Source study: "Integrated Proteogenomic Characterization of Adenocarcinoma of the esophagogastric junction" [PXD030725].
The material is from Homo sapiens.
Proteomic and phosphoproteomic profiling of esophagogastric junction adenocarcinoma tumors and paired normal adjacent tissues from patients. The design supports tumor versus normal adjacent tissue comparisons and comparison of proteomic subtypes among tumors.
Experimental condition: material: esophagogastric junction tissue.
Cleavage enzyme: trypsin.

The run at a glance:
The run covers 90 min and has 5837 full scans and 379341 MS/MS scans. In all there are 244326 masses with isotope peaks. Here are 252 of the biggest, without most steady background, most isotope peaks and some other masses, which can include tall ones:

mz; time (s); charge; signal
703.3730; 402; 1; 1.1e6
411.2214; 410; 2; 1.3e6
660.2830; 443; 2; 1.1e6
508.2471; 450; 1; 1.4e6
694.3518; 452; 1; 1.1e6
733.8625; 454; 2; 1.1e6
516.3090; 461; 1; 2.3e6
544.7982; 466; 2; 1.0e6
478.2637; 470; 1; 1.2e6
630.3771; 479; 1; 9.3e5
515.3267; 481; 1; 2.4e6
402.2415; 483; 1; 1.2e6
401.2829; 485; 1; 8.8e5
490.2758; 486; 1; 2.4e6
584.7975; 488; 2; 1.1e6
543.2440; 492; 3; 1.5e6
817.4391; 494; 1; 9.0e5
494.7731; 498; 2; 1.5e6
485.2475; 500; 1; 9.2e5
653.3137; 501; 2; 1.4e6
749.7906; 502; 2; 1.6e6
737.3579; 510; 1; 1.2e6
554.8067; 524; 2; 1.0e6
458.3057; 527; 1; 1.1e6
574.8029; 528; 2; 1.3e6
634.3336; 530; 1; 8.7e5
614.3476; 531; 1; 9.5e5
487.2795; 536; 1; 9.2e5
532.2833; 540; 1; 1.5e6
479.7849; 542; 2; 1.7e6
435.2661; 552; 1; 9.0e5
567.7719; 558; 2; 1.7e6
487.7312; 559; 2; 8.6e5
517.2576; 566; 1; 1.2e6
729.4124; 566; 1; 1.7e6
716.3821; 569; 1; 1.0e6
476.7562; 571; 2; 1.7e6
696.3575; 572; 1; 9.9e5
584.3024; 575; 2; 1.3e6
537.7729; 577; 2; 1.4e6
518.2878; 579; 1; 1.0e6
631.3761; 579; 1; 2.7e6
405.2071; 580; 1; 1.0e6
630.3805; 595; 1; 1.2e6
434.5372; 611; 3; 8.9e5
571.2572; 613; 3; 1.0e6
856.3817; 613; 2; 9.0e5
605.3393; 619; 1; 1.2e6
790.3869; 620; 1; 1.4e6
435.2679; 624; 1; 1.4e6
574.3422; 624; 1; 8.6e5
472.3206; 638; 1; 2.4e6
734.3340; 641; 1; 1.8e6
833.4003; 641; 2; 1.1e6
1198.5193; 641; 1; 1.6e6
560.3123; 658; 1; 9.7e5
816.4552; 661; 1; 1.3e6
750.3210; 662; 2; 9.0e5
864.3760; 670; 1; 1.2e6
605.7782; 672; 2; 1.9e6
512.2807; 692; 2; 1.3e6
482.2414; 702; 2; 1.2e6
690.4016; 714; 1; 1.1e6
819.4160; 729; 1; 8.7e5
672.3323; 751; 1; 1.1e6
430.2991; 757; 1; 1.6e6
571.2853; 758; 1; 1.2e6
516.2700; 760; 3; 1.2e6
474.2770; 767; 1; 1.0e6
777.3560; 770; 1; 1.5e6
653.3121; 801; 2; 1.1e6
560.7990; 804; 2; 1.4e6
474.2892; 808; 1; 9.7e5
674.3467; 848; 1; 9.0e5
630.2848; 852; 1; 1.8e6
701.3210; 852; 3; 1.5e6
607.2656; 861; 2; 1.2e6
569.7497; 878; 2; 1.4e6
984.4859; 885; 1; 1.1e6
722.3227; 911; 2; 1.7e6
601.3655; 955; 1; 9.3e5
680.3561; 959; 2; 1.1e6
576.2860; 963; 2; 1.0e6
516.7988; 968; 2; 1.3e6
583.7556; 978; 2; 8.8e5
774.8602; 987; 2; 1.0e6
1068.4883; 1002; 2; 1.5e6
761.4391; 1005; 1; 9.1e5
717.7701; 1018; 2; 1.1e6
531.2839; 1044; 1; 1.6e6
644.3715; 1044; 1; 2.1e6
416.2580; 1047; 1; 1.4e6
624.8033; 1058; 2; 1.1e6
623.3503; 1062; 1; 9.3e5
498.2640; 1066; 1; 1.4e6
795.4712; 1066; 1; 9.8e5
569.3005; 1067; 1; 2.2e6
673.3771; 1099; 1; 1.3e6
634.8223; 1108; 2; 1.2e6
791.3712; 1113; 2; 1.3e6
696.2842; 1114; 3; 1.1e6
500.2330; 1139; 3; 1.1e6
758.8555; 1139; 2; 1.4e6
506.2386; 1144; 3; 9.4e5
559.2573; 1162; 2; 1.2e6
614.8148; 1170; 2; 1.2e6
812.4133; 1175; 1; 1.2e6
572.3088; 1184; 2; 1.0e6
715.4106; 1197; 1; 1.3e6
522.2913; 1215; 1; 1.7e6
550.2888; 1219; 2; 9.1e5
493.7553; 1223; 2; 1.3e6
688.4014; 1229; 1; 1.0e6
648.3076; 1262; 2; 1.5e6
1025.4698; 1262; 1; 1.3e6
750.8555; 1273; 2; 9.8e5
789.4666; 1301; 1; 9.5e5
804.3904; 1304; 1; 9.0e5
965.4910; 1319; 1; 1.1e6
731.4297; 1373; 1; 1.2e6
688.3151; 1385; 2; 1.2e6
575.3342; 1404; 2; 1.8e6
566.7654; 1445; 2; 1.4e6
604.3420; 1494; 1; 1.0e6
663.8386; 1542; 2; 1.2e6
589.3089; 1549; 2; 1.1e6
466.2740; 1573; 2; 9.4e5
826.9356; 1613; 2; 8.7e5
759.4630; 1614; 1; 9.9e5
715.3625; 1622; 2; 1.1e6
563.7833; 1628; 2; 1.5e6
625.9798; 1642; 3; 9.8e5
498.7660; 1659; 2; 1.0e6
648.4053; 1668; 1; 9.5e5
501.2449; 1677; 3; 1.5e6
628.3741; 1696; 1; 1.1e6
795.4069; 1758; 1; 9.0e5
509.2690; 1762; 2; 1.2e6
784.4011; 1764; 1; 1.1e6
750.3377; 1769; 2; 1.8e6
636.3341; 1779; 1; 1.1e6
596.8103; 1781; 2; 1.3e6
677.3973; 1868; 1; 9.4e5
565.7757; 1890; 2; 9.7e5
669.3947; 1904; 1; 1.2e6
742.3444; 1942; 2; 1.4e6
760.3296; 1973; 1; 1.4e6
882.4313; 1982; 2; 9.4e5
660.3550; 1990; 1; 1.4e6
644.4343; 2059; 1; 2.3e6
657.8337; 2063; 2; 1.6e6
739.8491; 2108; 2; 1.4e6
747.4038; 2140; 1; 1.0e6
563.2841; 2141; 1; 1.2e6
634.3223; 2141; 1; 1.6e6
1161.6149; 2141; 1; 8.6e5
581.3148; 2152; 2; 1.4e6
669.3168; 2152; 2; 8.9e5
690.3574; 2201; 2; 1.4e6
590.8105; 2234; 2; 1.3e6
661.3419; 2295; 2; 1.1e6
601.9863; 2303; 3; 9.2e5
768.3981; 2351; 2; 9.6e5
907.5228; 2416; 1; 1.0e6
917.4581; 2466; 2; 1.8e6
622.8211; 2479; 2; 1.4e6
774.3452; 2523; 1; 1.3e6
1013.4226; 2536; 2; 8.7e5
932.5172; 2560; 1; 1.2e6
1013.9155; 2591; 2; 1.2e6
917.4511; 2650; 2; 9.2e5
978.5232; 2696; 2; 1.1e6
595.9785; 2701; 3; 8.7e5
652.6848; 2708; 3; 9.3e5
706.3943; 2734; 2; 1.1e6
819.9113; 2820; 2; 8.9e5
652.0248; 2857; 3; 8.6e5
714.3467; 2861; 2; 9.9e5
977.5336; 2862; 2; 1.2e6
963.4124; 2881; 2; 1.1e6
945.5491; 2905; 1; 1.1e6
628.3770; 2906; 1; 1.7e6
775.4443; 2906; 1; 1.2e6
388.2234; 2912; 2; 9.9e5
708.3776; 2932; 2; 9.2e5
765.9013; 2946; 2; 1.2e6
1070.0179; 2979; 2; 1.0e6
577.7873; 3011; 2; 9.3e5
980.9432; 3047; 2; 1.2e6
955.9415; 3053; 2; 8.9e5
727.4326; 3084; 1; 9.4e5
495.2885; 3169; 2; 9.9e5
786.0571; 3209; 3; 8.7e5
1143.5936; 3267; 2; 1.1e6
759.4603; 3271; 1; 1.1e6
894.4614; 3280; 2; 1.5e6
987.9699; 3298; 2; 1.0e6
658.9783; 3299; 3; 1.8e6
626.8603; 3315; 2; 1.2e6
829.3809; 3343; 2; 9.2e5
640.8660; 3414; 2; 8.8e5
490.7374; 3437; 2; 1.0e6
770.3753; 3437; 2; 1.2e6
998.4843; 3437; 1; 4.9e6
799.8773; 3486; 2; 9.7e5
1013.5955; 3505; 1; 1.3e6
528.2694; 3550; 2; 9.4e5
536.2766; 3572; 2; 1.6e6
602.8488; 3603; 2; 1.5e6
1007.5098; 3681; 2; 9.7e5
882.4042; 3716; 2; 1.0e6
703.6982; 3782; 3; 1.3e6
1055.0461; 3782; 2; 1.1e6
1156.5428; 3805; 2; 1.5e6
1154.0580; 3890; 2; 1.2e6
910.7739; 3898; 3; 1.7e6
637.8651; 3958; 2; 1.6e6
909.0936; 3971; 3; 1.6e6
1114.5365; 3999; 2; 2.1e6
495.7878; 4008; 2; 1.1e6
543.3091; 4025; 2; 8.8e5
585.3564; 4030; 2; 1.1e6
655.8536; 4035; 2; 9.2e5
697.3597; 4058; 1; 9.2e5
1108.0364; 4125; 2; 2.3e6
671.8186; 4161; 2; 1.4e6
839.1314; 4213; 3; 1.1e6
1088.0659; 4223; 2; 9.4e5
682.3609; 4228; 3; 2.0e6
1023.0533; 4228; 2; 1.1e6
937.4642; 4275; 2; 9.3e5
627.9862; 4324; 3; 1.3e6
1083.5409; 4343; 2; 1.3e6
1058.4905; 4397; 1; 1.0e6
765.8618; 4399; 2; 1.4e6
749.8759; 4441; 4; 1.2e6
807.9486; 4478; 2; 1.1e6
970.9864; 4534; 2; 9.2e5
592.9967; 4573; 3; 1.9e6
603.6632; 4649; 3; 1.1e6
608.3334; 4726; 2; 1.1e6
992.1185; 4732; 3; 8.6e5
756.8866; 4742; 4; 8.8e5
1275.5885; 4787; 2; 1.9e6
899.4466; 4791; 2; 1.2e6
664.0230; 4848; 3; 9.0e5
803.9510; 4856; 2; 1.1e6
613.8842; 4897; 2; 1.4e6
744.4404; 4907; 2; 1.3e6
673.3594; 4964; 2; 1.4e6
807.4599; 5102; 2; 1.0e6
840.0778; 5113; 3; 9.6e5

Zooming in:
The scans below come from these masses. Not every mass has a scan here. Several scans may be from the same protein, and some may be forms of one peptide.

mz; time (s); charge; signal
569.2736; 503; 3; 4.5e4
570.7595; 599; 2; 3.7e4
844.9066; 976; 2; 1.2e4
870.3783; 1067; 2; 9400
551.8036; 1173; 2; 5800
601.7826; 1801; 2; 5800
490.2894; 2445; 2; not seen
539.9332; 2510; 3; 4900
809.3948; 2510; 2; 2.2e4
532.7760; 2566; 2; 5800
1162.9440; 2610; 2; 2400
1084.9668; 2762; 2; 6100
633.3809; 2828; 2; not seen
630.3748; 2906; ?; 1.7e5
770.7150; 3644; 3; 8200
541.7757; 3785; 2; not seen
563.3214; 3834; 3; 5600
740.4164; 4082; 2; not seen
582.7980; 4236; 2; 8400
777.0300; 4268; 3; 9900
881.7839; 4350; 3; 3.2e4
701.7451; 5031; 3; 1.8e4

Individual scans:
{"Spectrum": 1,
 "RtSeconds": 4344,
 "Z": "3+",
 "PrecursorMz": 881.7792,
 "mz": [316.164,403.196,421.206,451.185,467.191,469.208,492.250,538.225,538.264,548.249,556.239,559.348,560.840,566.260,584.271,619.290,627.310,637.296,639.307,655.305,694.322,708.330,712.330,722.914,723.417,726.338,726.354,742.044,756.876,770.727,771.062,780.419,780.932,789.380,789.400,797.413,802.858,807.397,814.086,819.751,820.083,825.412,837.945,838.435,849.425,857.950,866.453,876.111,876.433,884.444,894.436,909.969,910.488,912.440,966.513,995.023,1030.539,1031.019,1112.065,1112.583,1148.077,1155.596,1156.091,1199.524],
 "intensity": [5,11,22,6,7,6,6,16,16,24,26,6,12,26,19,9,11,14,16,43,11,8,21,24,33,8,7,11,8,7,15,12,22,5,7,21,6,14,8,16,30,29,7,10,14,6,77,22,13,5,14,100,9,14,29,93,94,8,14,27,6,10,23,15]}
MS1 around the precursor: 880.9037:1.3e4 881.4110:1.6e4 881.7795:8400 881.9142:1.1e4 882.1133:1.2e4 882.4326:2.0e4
Putative peptide: VSFSYAGLSGDDPDLGPAHVVTVIAR
Confidence: 90%
Could also be: none close
Protein: Transmembrane protein 43 (TMEM43, Q9BTV4)
Peak assignments: y5 559.348 | y14++ 722.914 | y15++ 780.419 | y16++ 837.945 | y17++ 866.453 | y18++ 909.969 | y19++ 966.513 | y20++ 995.023 | y21++ 1030.539 | y22++ 1112.065 | y23++ 1155.596 | y23+++ 770.727 | y24+++ 819.751 | b4 421.206 | b5 584.271 | b6 655.305 | b7 712.330 | b8 825.412 | b9 912.440 | b12 1199.524 | y17-NH3++ 857.950 | b3-H2O 316.164 | b4-H2O 403.196 | b5-H2O 566.260 | b6-H2O 637.296 | b7-H2O 694.322 | b8-H2O 807.397 | b9-H2O 894.436 | a6 627.310 | a8 797.413 | a9 884.444 | precursor-NH3+++ 876.111 | int FSYA 469.208 | y14++ isotope 723.417 | y23+++ isotope 771.062 | y24+++ isotope 820.083 | y23++ isotope 1156.091

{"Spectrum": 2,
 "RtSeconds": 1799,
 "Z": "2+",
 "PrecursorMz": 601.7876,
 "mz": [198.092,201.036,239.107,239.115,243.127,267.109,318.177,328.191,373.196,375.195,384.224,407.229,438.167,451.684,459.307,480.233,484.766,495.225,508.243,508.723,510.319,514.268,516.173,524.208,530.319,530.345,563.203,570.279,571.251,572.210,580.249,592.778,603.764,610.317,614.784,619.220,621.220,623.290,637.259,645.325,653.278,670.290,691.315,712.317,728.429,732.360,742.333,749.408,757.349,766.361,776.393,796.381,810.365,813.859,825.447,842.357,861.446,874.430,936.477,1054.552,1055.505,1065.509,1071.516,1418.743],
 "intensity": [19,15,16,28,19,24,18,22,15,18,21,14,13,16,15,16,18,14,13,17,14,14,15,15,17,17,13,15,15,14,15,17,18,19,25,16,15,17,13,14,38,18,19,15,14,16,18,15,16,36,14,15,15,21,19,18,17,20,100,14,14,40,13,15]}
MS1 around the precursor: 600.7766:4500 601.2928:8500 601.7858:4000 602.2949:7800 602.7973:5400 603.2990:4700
Putative peptide: HEGILC[+57.0215]GGFGR
Confidence: 90%
Could also be: none close
Protein: Integrin beta-7 (ITGB7, P26010)
Peak assignments: y6 653.278 | y7 766.361 | y9 936.477 | y10 1065.509 | b2 267.109 | a2 239.115 | precursor-H2O++ 592.778

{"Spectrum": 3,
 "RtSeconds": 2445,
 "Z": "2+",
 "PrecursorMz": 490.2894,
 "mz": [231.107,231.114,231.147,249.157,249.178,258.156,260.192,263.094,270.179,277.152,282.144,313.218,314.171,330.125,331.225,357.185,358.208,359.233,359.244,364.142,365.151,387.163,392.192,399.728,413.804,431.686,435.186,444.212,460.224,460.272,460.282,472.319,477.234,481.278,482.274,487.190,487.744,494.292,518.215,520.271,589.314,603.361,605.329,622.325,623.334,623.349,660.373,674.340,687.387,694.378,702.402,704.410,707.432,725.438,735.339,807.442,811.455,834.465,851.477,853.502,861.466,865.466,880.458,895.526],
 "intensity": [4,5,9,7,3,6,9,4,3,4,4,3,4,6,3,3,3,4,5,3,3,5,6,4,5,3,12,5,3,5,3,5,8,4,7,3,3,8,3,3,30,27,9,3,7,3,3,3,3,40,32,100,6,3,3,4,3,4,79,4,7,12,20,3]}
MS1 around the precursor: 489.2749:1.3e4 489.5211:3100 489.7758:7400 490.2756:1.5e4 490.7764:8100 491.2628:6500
Putative peptide: KFTMLALR
Confidence: 99%
Could also be: none close
Protein: Cytochrome P450 2S1 (CYP2S1, Q96SQ9)
Peak assignments: y4 472.319 | y5 603.361 | y6 704.410 | y7 851.477 | y6-NH3 687.387 | b2-H2O 258.156

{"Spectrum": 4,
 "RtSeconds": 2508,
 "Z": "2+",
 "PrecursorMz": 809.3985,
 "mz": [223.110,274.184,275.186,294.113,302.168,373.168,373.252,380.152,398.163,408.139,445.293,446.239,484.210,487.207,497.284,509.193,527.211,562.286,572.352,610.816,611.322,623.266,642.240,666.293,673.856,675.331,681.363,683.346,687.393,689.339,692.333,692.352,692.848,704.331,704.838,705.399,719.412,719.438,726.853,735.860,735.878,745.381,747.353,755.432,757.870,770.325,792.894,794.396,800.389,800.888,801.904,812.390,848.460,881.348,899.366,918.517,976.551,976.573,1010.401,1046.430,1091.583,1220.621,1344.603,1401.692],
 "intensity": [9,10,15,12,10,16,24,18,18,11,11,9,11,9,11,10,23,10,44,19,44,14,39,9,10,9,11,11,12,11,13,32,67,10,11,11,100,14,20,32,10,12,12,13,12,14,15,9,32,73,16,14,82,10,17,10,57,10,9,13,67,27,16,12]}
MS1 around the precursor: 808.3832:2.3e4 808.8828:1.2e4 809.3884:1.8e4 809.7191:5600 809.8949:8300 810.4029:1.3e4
Putative peptide: FSYEDKEFQAVVR
Confidence: 99%
Could also be: none close
Protein: Cytochrome P450 2S1 (CYP2S1, Q96SQ9)
Peak assignments: y2 274.184 | y3 373.252 | y5 572.352 | y6 719.412 | y7 848.460 | y8 976.551 | y9 1091.583 | y10 1220.621 | y10++ 610.816 | y11++ 692.352 | y12++ 735.860 | b3 398.163 | b4 527.211 | b5 642.240 | b6 770.325 | b7 899.366 | b8 1046.430 | b10++ 623.266 | b11 1344.603 | y11-H2O++ 683.346 | y12-H2O++ 726.853 | b3-H2O 380.152 | b4-H2O 509.193 | b7-H2O 881.348 | precursor-H2O++ 800.389 | precursor-NH3++ 800.888 | int EDK 373.168 | int YED 408.139 | int FQAV 446.239

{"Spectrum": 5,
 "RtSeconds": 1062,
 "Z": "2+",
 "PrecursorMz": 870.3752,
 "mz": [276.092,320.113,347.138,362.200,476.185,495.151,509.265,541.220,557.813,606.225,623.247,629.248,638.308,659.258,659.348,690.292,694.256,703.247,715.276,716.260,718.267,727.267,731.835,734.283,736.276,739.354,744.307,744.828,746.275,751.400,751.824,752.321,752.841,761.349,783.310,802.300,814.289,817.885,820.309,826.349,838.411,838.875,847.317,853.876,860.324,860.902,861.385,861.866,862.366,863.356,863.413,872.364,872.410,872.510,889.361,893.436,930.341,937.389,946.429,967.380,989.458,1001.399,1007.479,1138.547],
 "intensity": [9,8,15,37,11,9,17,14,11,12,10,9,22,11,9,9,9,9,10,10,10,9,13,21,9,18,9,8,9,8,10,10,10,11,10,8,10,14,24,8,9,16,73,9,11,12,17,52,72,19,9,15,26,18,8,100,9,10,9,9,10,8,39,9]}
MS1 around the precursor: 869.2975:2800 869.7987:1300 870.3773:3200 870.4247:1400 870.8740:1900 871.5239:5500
Putative peptide: M[+15.9949]AQEEQNPGTEFTNK
Confidence: 99%
Could also be: none close
Protein: Cytochrome P450 2S1 (CYP2S1, Q96SQ9)
Peak assignments: y3 362.200 | y4 509.265 | y5 638.308 | y6 739.354 | y8 893.436 | y9 1007.479 | y13++ 761.349 | b3 347.138 | b4 476.185 | b7 847.317 | b9 1001.399 | y9-H2O 989.458 | y13-NH3++ 752.841 | b6-H2O 715.276 | b6-NH3 716.260 | precursor-H2O++ 861.385 | precursor-NH3++ 861.866 | precursor-NH3++ isotope 862.366

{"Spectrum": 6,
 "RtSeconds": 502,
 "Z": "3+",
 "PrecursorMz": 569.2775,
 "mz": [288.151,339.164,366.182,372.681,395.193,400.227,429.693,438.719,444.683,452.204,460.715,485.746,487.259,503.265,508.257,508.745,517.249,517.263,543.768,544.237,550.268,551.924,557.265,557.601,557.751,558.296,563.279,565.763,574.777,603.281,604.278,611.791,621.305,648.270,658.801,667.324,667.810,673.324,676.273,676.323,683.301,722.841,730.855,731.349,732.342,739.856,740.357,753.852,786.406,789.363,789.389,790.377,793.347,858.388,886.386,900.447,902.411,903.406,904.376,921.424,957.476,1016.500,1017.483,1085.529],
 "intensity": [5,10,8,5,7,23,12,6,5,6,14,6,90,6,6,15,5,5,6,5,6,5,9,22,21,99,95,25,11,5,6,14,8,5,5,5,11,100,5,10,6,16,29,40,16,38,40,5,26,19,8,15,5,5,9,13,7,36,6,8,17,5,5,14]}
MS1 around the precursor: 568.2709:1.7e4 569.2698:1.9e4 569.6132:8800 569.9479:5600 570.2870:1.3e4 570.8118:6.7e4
Putative peptide: QVQQHQGNLDASGPAR
Confidence: 99%
Could also be: none close
Protein: Cytochrome P450 2S1 (CYP2S1, Q96SQ9)
Peak assignments: y4 400.227 | y5 487.259 | y6 558.296 | y7 673.324 | y8 786.406 | y9 900.447 | y10 957.476 | y11 1085.529 | y12++ 611.791 | y14++ 739.856 | y15++ 789.389 | b5 621.305 | b8++ 460.715 | b9++ 517.263 | b10++ 574.777 | b14++ 730.855 | y12-NH3++ 603.281 | y13-NH3++ 667.324 | b3-NH3 339.164 | b5-NH3 604.278 | b6-H2O 731.349 | b6-NH3 732.342 | b6-H2O++ 366.182 | b7-NH3 789.363 | b8-H2O 902.411 | b8-NH3 903.406 | b8-NH3++ 452.204 | b9-NH3 1016.500 | b9-H2O++ 508.257 | b9-NH3++ 508.745 | b10-H2O++ 565.763 | precursor-H2O+++ 563.279 | y14++ isotope 740.357

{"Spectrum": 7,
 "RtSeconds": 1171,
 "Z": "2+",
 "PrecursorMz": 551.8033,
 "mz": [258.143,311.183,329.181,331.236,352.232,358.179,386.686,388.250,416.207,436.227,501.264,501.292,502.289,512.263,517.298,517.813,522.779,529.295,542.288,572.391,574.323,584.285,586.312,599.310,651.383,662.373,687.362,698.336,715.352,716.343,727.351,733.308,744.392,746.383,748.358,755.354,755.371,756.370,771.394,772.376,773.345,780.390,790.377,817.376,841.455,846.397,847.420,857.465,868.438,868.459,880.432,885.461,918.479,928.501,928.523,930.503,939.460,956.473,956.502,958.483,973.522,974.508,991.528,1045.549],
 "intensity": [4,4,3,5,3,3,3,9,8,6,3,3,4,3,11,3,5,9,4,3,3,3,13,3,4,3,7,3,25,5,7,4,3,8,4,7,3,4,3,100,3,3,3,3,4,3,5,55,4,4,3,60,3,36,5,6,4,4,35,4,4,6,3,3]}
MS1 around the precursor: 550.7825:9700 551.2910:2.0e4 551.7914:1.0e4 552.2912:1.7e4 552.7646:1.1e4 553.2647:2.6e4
Putative peptide: RVC[+57.0215]LGEGLAK
Confidence: 99%
Could also be: none close
Protein: Cytochrome P450 2S1 (CYP2S1, Q96SQ9)
Peak assignments: y3 331.236 | y4 388.250 | y5 517.298 | y6 574.323 | y8 847.420 | b3 416.207 | b4 529.295 | b5 586.312 | b6 715.352 | b6++ 358.179 | b7 772.376 | b7++ 386.686 | b8 885.461 | b9 956.502 | y9-H2O 928.501 | b4-NH3 512.263 | b6-NH3 698.336 | b7-NH3 755.354 | b8-NH3 868.438 | b9-NH3 939.460 | a4 501.292 | a6 687.362 | a8 857.465

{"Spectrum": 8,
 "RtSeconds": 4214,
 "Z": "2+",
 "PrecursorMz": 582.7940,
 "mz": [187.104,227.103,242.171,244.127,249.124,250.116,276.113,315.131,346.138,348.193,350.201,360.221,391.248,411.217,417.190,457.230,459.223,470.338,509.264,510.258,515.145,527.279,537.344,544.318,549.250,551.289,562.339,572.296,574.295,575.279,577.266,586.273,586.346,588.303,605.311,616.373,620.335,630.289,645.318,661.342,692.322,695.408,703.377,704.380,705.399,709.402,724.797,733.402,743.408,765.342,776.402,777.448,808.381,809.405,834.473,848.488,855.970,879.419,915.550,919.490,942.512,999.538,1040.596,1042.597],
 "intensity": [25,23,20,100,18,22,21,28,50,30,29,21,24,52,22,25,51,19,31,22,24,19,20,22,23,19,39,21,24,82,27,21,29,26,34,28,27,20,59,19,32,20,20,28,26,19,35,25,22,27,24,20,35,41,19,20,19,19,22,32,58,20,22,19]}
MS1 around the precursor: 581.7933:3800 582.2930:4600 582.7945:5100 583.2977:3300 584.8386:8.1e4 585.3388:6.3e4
Putative peptide: none found

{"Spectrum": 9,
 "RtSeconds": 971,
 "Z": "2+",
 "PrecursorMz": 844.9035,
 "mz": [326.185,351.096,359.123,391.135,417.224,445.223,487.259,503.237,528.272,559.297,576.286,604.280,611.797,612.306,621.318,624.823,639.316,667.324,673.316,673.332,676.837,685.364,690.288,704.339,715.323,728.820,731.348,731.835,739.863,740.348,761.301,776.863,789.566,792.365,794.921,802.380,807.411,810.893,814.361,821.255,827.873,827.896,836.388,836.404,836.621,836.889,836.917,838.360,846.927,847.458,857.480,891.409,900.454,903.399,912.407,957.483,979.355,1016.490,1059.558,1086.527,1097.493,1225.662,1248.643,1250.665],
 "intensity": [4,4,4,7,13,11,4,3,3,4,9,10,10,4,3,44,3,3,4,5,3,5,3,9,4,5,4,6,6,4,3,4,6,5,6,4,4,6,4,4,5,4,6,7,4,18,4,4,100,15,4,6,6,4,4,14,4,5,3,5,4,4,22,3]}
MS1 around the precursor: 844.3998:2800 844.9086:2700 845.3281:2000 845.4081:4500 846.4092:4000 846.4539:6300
Compared with scan 6, this peptide measures about 17.02 Da lighter. The peaks in common include that scan's y5, y7, y9, y10, y12++ and y14++. Moved by the same mass: scan 6's b5 to 604.280.
Putative peptide: [-17.0265]-QVQQHQGNLDASGPAR
Confidence: 99%
Could also be: none close
Protein: Cytochrome P450 2S1 (CYP2S1, Q96SQ9)
Peak assignments: y5 487.259 | y7 673.332 | y9 900.454 | y10 957.483 | y12++ 611.797 | y14++ 739.863 | b5 604.280 | b8 903.399 | b9 1016.490 | y3-NH3 326.185 | y13-NH3++ 667.324 | y14-NH3++ 731.348 | b6-NH3 715.323 | a5 576.286 | precursor-NH3++ 836.388

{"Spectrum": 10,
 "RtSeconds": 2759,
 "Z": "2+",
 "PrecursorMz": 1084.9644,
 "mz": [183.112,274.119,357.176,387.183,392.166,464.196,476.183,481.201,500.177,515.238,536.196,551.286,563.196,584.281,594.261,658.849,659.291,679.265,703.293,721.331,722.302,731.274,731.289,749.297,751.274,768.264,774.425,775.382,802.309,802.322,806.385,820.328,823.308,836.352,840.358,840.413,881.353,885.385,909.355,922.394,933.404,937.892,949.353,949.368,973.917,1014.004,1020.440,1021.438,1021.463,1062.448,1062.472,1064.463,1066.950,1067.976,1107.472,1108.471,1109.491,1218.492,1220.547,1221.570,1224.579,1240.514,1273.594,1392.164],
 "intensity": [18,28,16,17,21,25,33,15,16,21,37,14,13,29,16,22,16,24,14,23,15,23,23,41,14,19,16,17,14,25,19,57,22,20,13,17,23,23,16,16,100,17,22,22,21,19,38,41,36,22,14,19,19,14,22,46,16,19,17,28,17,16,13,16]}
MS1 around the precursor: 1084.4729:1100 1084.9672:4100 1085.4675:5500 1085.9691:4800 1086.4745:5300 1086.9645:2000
Putative peptide: LC[+57.0215]EC[+57.0215]SVAELSSPDLESGC[+57.0215]R
Confidence: 99%
Could also be: none close
Protein: Integrin beta-7 (ITGB7, P26010)
Peak assignments: y3 392.166 | y6 721.331 | y7 836.352 | y8 933.404 | y9 1020.440 | y10 1107.472 | y11 1220.547 | b2 274.119 | b4 563.196 | b6 749.297 | b7 820.328 | b8 949.368 | b9 1062.448 | b6-H2O 731.289 | b7-H2O 802.322 | b11-H2O 1218.492 | int SVAE 387.183 | y9 isotope 1021.438

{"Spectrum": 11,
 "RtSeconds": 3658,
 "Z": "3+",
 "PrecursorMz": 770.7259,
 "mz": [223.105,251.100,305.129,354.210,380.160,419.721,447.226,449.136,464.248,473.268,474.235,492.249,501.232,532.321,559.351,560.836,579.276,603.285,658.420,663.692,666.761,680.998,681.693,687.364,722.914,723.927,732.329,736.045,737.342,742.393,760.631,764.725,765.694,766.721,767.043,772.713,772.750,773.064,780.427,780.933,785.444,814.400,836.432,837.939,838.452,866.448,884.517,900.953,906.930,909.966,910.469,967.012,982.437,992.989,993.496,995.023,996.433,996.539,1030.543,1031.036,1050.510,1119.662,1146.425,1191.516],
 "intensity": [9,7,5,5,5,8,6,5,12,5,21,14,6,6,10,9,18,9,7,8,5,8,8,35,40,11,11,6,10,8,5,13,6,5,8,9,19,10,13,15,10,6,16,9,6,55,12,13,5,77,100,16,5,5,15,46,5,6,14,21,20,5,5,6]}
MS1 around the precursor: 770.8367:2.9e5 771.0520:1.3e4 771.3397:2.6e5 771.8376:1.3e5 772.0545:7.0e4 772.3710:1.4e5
Compared with scan 1, this peptide measures about 333.16 Da lighter. Shared peaks include that scan's y5, y14++, y15++, y16++, y17++, y18++, y20++ and y21++. Moved by the same mass: that scan's b8 to 492.249 (b5 here), b9 to 579.276 (b6 here).
Putative peptide: SYAGLSGDDPDLGPAHVVTVIAR
Confidence: 90%
Could also be: none close
Protein: Transmembrane protein 43 (TMEM43, Q9BTV4)
Peak assignments: y5 559.351 | y6 658.420 | y11 1119.662 | y14++ 722.914 | y15++ 780.427 | y16++ 837.939 | y17++ 866.448 | y18++ 909.966 | y20++ 995.023 | y21++ 1030.543 | y21+++ 687.364 | b2 251.100 | b5 492.249 | b6 579.276 | b12 1191.516 | y18-H2O++ 900.953 | b5-H2O 474.235 | a2 223.105 | a5 464.248 | precursor-H2O+++ 764.725 | y15++ isotope 780.933 | y18++ isotope 910.469 | y21++ isotope 1031.036

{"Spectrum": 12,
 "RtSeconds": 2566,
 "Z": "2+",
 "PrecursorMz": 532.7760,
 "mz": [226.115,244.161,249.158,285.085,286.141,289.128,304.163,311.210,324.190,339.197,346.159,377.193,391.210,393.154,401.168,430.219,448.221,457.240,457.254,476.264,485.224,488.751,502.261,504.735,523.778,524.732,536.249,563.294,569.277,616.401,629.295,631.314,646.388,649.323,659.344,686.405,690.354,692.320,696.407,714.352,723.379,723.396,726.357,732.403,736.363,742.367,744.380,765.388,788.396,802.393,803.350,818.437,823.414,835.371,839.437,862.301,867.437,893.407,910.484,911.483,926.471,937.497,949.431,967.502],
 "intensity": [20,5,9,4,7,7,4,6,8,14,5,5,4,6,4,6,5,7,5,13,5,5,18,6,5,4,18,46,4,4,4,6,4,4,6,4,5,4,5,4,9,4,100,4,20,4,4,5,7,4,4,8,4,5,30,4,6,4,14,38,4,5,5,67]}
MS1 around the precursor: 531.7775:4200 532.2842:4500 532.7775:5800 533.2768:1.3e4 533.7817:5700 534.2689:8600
Putative peptide: PGALYSGLMR
Confidence: 99%
Could also be: none close
Protein: Cytochrome P450 2S1 (CYP2S1, Q96SQ9)
Peak assignments: y4 476.264 | y5 563.294 | y6 726.357 | y7 839.437 | y8 910.484 | y9 967.502 | b3 226.115 | b4 339.197 | b5 502.261 | y2-NH3 289.128 | precursor-H2O++ 523.778

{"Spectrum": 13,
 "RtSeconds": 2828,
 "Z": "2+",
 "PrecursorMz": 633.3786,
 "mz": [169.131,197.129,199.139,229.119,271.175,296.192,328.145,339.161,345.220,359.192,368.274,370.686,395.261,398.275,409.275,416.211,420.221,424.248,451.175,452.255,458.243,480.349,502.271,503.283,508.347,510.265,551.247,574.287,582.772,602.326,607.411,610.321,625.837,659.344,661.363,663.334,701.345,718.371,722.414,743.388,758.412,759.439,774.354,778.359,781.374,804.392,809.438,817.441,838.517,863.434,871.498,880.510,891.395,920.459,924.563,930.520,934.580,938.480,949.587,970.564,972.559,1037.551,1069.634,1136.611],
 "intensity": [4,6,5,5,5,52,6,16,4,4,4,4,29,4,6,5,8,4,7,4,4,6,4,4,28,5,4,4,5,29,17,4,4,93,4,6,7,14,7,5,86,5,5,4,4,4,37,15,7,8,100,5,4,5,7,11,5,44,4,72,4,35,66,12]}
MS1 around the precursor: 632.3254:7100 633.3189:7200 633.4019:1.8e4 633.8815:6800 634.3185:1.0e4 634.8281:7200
Putative peptide: PVVVLVGQEAVR
Confidence: 99%
Could also be: none close
Protein: Cytochrome P450 2S1 (CYP2S1, Q96SQ9)
Peak assignments: y3 345.220 | y5 602.326 | y6 659.344 | y7 758.412 | y8 871.498 | y9 970.564 | y10 1069.634 | b2 197.129 | b3 296.192 | b4 395.261 | b5 508.347 | b6 607.411 | a2 169.131 | a5 480.349

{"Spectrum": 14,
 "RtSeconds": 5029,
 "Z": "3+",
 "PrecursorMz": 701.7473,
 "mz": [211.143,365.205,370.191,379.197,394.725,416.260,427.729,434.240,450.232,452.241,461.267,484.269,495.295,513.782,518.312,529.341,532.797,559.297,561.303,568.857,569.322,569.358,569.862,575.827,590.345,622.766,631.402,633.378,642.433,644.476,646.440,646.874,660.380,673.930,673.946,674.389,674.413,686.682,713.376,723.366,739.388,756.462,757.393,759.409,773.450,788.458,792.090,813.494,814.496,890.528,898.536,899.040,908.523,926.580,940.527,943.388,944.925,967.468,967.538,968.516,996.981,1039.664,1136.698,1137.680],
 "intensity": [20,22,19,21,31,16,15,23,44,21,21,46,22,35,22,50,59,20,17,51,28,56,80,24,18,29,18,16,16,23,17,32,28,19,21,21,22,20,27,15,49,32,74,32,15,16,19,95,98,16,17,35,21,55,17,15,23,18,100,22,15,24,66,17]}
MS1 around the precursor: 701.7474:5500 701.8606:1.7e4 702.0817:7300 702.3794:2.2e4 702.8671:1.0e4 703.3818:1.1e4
Putative peptide: GHLPPGPTPLPLLGNLLQLR
Confidence: 99%
Could also be: none close
Protein: Cytochrome P450 2S1 (CYP2S1, Q96SQ9)
Peak assignments: y3 416.260 | y4 529.341 | y5 642.433 | y6 756.462 | y7 813.494 | y8 926.580 | y9 1039.664 | y10 1136.698 | y10++ 568.857 | y12++ 673.930 | y17++ 898.536 | b6 559.297 | b8 757.393 | b8++ 379.197 | b9++ 427.729 | b10 967.538 | b10++ 484.269 | b11++ 532.797 | b14++ 674.389 | b18++ 908.523 | b8-H2O 739.388 | b8-H2O++ 370.191 | int LP 211.143 | int PPGPT 450.232 | y10++ isotope 569.358 | y7 isotope 814.496 | y17++ isotope 899.040

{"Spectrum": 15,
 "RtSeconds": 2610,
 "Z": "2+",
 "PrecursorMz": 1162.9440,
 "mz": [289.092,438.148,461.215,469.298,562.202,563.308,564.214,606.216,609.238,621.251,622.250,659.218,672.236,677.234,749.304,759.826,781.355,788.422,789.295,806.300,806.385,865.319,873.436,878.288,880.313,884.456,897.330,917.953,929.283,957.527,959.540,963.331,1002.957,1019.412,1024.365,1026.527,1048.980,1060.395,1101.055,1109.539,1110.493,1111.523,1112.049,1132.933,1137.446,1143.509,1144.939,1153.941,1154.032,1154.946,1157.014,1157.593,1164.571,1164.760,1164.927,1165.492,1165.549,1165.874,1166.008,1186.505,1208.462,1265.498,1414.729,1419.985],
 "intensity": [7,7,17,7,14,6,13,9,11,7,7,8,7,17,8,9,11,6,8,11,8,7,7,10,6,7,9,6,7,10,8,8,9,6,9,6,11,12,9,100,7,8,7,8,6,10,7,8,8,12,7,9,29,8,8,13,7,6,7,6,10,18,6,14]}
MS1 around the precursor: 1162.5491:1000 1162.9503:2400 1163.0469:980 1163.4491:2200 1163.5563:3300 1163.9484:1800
Putative peptide: C[+57.0215]QC[+57.0215]LDGYYGALC[+57.0215]DQC[+57.0215]PGC[+57.0215]K
Confidence: 99%
Could also be: none close
Protein: Integrin beta-7 (ITGB7, P26010)
Peak assignments: y4 461.215 | y5 621.251 | y6 749.304 | y8 1024.365 | y9 1137.446 | y10 1208.462 | y11 1265.498 | b2 289.092 | b4 562.202 | b5 677.234 | b7 897.330 | b8 1060.395 | b5-H2O 659.218 | b7-NH3 880.313 | precursor-H2O++ 1153.941

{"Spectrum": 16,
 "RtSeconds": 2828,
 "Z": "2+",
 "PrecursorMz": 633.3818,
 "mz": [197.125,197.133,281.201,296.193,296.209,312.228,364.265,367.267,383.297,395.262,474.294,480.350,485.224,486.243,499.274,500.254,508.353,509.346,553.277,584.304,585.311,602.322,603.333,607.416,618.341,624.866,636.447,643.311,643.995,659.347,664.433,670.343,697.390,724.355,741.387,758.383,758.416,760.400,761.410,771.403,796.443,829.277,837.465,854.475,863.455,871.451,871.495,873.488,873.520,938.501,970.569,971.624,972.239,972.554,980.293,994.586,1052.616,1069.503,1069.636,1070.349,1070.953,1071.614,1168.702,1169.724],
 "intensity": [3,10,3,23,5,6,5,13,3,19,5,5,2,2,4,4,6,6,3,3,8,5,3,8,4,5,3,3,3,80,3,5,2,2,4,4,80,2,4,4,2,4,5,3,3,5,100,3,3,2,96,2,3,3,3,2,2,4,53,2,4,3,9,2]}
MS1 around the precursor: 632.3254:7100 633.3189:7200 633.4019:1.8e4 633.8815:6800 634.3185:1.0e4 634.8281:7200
The same precursor as scan 13 and at about the same time. Shared peaks include scan 13's b5, b6, y5, y6, y7, y8, y9 and y10.
Putative peptide: PVVVLVGQEAVR
Confidence: 99%
Could also be: none close
Protein: Cytochrome P450 2S1 (CYP2S1, Q96SQ9)
Peak assignments: y5 602.322 | y6 659.347 | y7 758.416 | y8 871.495 | y9 970.569 | y10 1069.636 | y11 1168.702 | b2 197.125 | b3 296.193 | b4 395.262 | b5 508.353 | b6 607.416 | b7 664.433 | y5-H2O 584.304 | y7-NH3 741.387 | y8-NH3 854.475 | y10-NH3 1052.616 | a4 367.267 | a5 480.350 | precursor-NH3++ 624.866 | int VVL 312.228

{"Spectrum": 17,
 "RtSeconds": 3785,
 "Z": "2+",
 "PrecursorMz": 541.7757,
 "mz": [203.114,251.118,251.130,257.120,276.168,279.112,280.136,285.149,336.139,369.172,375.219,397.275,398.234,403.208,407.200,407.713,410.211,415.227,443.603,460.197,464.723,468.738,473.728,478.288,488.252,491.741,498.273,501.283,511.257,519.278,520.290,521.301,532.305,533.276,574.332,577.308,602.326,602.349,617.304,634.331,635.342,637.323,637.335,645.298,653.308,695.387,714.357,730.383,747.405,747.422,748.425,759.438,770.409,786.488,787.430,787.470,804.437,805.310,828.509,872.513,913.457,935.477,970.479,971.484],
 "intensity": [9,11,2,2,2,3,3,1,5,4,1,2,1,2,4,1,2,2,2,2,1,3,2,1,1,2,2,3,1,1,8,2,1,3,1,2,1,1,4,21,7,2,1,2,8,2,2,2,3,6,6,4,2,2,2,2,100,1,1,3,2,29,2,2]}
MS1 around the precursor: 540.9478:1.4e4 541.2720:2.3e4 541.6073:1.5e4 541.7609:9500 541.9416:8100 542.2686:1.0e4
Putative peptide: FMGLNLMTR
Confidence: 99%
Could also be: none close
Protein: Transmembrane protein 43 (TMEM43, Q9BTV4)
Peak assignments: y2 276.168 | y3 407.200 | y4 520.290 | y5 634.331 | y6 747.422 | y7 804.437 | y8 935.477 | b2 279.112 | b3 336.139 | y5-NH3 617.304 | y6-NH3 730.383 | a2 251.118

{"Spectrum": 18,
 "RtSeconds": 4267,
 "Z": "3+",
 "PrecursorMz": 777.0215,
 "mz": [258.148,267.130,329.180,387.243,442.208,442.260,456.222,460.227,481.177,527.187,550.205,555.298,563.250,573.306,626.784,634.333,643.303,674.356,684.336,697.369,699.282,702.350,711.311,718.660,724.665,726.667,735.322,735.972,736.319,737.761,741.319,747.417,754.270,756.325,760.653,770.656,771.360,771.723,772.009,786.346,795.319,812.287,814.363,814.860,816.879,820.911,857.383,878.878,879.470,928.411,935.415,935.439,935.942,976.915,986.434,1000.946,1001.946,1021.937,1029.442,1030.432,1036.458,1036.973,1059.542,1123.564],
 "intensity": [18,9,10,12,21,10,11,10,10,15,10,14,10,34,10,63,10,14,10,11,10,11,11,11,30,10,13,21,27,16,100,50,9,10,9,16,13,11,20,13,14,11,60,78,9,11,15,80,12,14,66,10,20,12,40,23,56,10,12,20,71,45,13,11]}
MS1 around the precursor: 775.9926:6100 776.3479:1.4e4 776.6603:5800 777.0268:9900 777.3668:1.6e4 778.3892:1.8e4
Putative peptide: GTVAMLEGTFDGHGVFFSN[+0.9840]GER
Confidence: 85%
Could also be: none close
Protein: Cytochrome P450 2S1 (CYP2S1, Q96SQ9)
Peak assignments: y5 563.250 | y7 857.383 | y13++ 735.322 | y15++ 814.363 | y16++ 878.878 | y17++ 935.415 | y18++ 1000.946 | y19++ 1036.458 | b3 258.148 | b4 329.180 | b5 460.227 | b6 573.306 | b7 702.350 | b5-H2O 442.208 | b6-H2O 555.298 | b7-H2O 684.336 | a7 674.356 | precursor-NH3+++ 771.360 | y15++ isotope 814.860

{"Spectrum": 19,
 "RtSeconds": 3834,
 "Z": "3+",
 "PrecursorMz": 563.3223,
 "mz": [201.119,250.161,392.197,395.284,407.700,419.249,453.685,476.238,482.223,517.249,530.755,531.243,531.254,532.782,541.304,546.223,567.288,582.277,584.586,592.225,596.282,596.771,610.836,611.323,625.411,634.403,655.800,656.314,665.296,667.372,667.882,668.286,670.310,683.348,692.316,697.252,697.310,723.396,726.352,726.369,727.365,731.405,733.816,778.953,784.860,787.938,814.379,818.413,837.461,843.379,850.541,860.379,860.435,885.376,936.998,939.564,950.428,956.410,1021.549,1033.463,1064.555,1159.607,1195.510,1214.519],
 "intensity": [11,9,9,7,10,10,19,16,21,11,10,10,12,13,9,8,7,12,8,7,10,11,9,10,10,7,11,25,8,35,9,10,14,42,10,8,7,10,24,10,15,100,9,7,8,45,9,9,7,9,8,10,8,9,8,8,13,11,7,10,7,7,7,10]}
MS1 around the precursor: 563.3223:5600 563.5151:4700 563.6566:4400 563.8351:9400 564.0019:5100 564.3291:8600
Putative peptide: LLQLRPGALYSGLMR
Confidence: 99%
Could also be: none close
Protein: Cytochrome P450 2S1 (CYP2S1, Q96SQ9)
Peak assignments: y3 419.249 | y6 726.352 | y10 1064.555 | y10++ 532.782 | y11++ 610.836 | y12++ 667.372 | y13++ 731.405 | y14++ 787.938 | y14-H2O++ 778.953

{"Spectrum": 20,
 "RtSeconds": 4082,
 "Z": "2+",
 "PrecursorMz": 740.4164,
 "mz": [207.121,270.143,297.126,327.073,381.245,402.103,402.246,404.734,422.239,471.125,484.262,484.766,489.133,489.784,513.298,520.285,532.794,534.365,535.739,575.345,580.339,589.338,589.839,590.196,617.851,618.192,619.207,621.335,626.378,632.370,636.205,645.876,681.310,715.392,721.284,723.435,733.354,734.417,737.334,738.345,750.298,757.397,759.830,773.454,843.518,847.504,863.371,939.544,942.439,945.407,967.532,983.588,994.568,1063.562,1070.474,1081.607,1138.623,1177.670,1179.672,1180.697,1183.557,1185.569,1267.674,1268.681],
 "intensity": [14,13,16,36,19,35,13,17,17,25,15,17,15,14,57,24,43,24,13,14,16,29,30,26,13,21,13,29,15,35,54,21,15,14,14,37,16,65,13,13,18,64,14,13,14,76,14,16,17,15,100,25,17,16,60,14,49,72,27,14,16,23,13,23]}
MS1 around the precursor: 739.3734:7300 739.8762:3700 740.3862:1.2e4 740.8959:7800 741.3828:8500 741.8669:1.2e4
Relative to scan 14, this peptide measures about 623.40 Da lighter. Shared peaks include that scan's b8, b10, b10++ and b11++. Moved by the same mass: scan 14's y10 to 513.298 (y5 here).
Putative peptide: GHLPPGPTPLPLLGN
Confidence: 85%
Could also be: none close
Protein: Cytochrome P450 2S1 (CYP2S1, Q96SQ9)
Peak assignments: y5 513.298 | y6 626.378 | y7 723.435 | b8 757.397 | b10 967.532 | b10++ 484.262 | b11++ 532.794 | b12 1177.670 | b12++ 589.338 | b13++ 645.876 | b12-H2O++ 580.339 | int PLLG 381.245 | int PLPLL 534.365 | b10++ isotope 484.766 | b12++ isotope 589.839

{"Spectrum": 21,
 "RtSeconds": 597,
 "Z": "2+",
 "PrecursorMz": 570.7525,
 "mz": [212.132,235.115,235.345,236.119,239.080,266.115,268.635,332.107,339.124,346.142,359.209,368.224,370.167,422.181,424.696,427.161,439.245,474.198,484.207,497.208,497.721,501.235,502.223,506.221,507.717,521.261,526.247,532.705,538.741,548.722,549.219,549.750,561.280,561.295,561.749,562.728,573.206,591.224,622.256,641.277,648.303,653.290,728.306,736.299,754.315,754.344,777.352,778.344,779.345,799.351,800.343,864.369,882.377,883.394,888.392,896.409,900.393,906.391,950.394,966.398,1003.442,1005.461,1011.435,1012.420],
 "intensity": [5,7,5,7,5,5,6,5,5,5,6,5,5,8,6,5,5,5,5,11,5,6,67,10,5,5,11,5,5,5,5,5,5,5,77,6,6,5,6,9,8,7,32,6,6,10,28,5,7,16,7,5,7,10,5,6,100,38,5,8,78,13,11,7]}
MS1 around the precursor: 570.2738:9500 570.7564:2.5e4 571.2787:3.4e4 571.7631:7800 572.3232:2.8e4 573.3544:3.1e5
Putative peptide: HPEEFNPDR
Confidence: 99%
Could also be: none close
Protein: Cytochrome P450 2S1 (CYP2S1, Q96SQ9)
Peak assignments: y4 501.235 | y5 648.303 | y6 777.352 | y7 906.391 | y8 1003.442 | y8++ 502.223 | b2 235.115 | b6 754.315 | b8 966.398 | y3-NH3 370.167 | y4-NH3 484.207 | y7-H2O 888.392 | b3-H2O 346.142 | b5-H2O 622.256 | b6-H2O 736.299 | precursor-H2O++ 561.749 | int FNPD 474.198

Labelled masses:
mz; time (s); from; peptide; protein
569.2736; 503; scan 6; QVQQHQGNLDASGPAR; CYP2S1
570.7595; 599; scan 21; HPEEFNPDR; CYP2S1
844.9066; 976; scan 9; [-17.0265]-QVQQHQGNLDASGPAR; CYP2S1
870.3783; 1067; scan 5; M[+15.9949]AQEEQNPGTEFTNK; CYP2S1
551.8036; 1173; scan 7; RVC[+57.0215]LGEGLAK; CYP2S1
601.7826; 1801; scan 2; HEGILC[+57.0215]GGFGR; ITGB7
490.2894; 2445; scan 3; KFTMLALR; CYP2S1
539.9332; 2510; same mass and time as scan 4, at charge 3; FSYEDKEFQAVVR; CYP2S1
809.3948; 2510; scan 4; FSYEDKEFQAVVR; CYP2S1
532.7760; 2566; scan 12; PGALYSGLMR; CYP2S1
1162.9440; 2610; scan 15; C[+57.0215]QC[+57.0215]LDGYYGALC[+57.0215]DQC[+57.0215]PGC[+57.0215]K; ITGB7
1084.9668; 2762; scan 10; LC[+57.0215]EC[+57.0215]SVAELSSPDLESGC[+57.0215]R; ITGB7
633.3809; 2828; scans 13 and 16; PVVVLVGQEAVR; CYP2S1
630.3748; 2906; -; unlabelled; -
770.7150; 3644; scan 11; SYAGLSGDDPDLGPAHVVTVIAR; TMEM43
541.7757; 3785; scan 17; FMGLNLMTR; TMEM43
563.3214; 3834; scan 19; LLQLRPGALYSGLMR; CYP2S1
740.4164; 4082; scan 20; GHLPPGPTPLPLLGN; CYP2S1
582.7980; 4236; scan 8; unlabelled; -
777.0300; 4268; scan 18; GTVAMLEGTFDGHGVFFSN[+0.9840]GER; CYP2S1
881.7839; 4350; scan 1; VSFSYAGLSGDDPDLGPAHVVTVIAR; TMEM43
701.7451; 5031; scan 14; GHLPPGPTPLPLLGNLLQLR; CYP2S1

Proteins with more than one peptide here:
- Scans 1, 11 and 17: 3 peptides of Transmembrane protein 43 (TMEM43, Q9BTV4). These scans cover residues 241-266 and 320-328 of its 400 residues.
- Scans 2, 10 and 15: 3 peptides of Integrin beta-7 (ITGB7, P26010). These scans cover residues 510-528, 569-579 and 624-642 of its 798 residues.
- Scans 3, 4, 5, 6, 7, 9, 12, 13, 14, 16, 18, 19, 20 and 21: 12 peptides of Cytochrome P450 2S1 (CYP2S1, Q96SQ9). These scans cover residues 30-59, 77-88, 102-123, 129-136, 191-203, 251-266, 276-290, 408-416 and 438-447 of its 504 residues.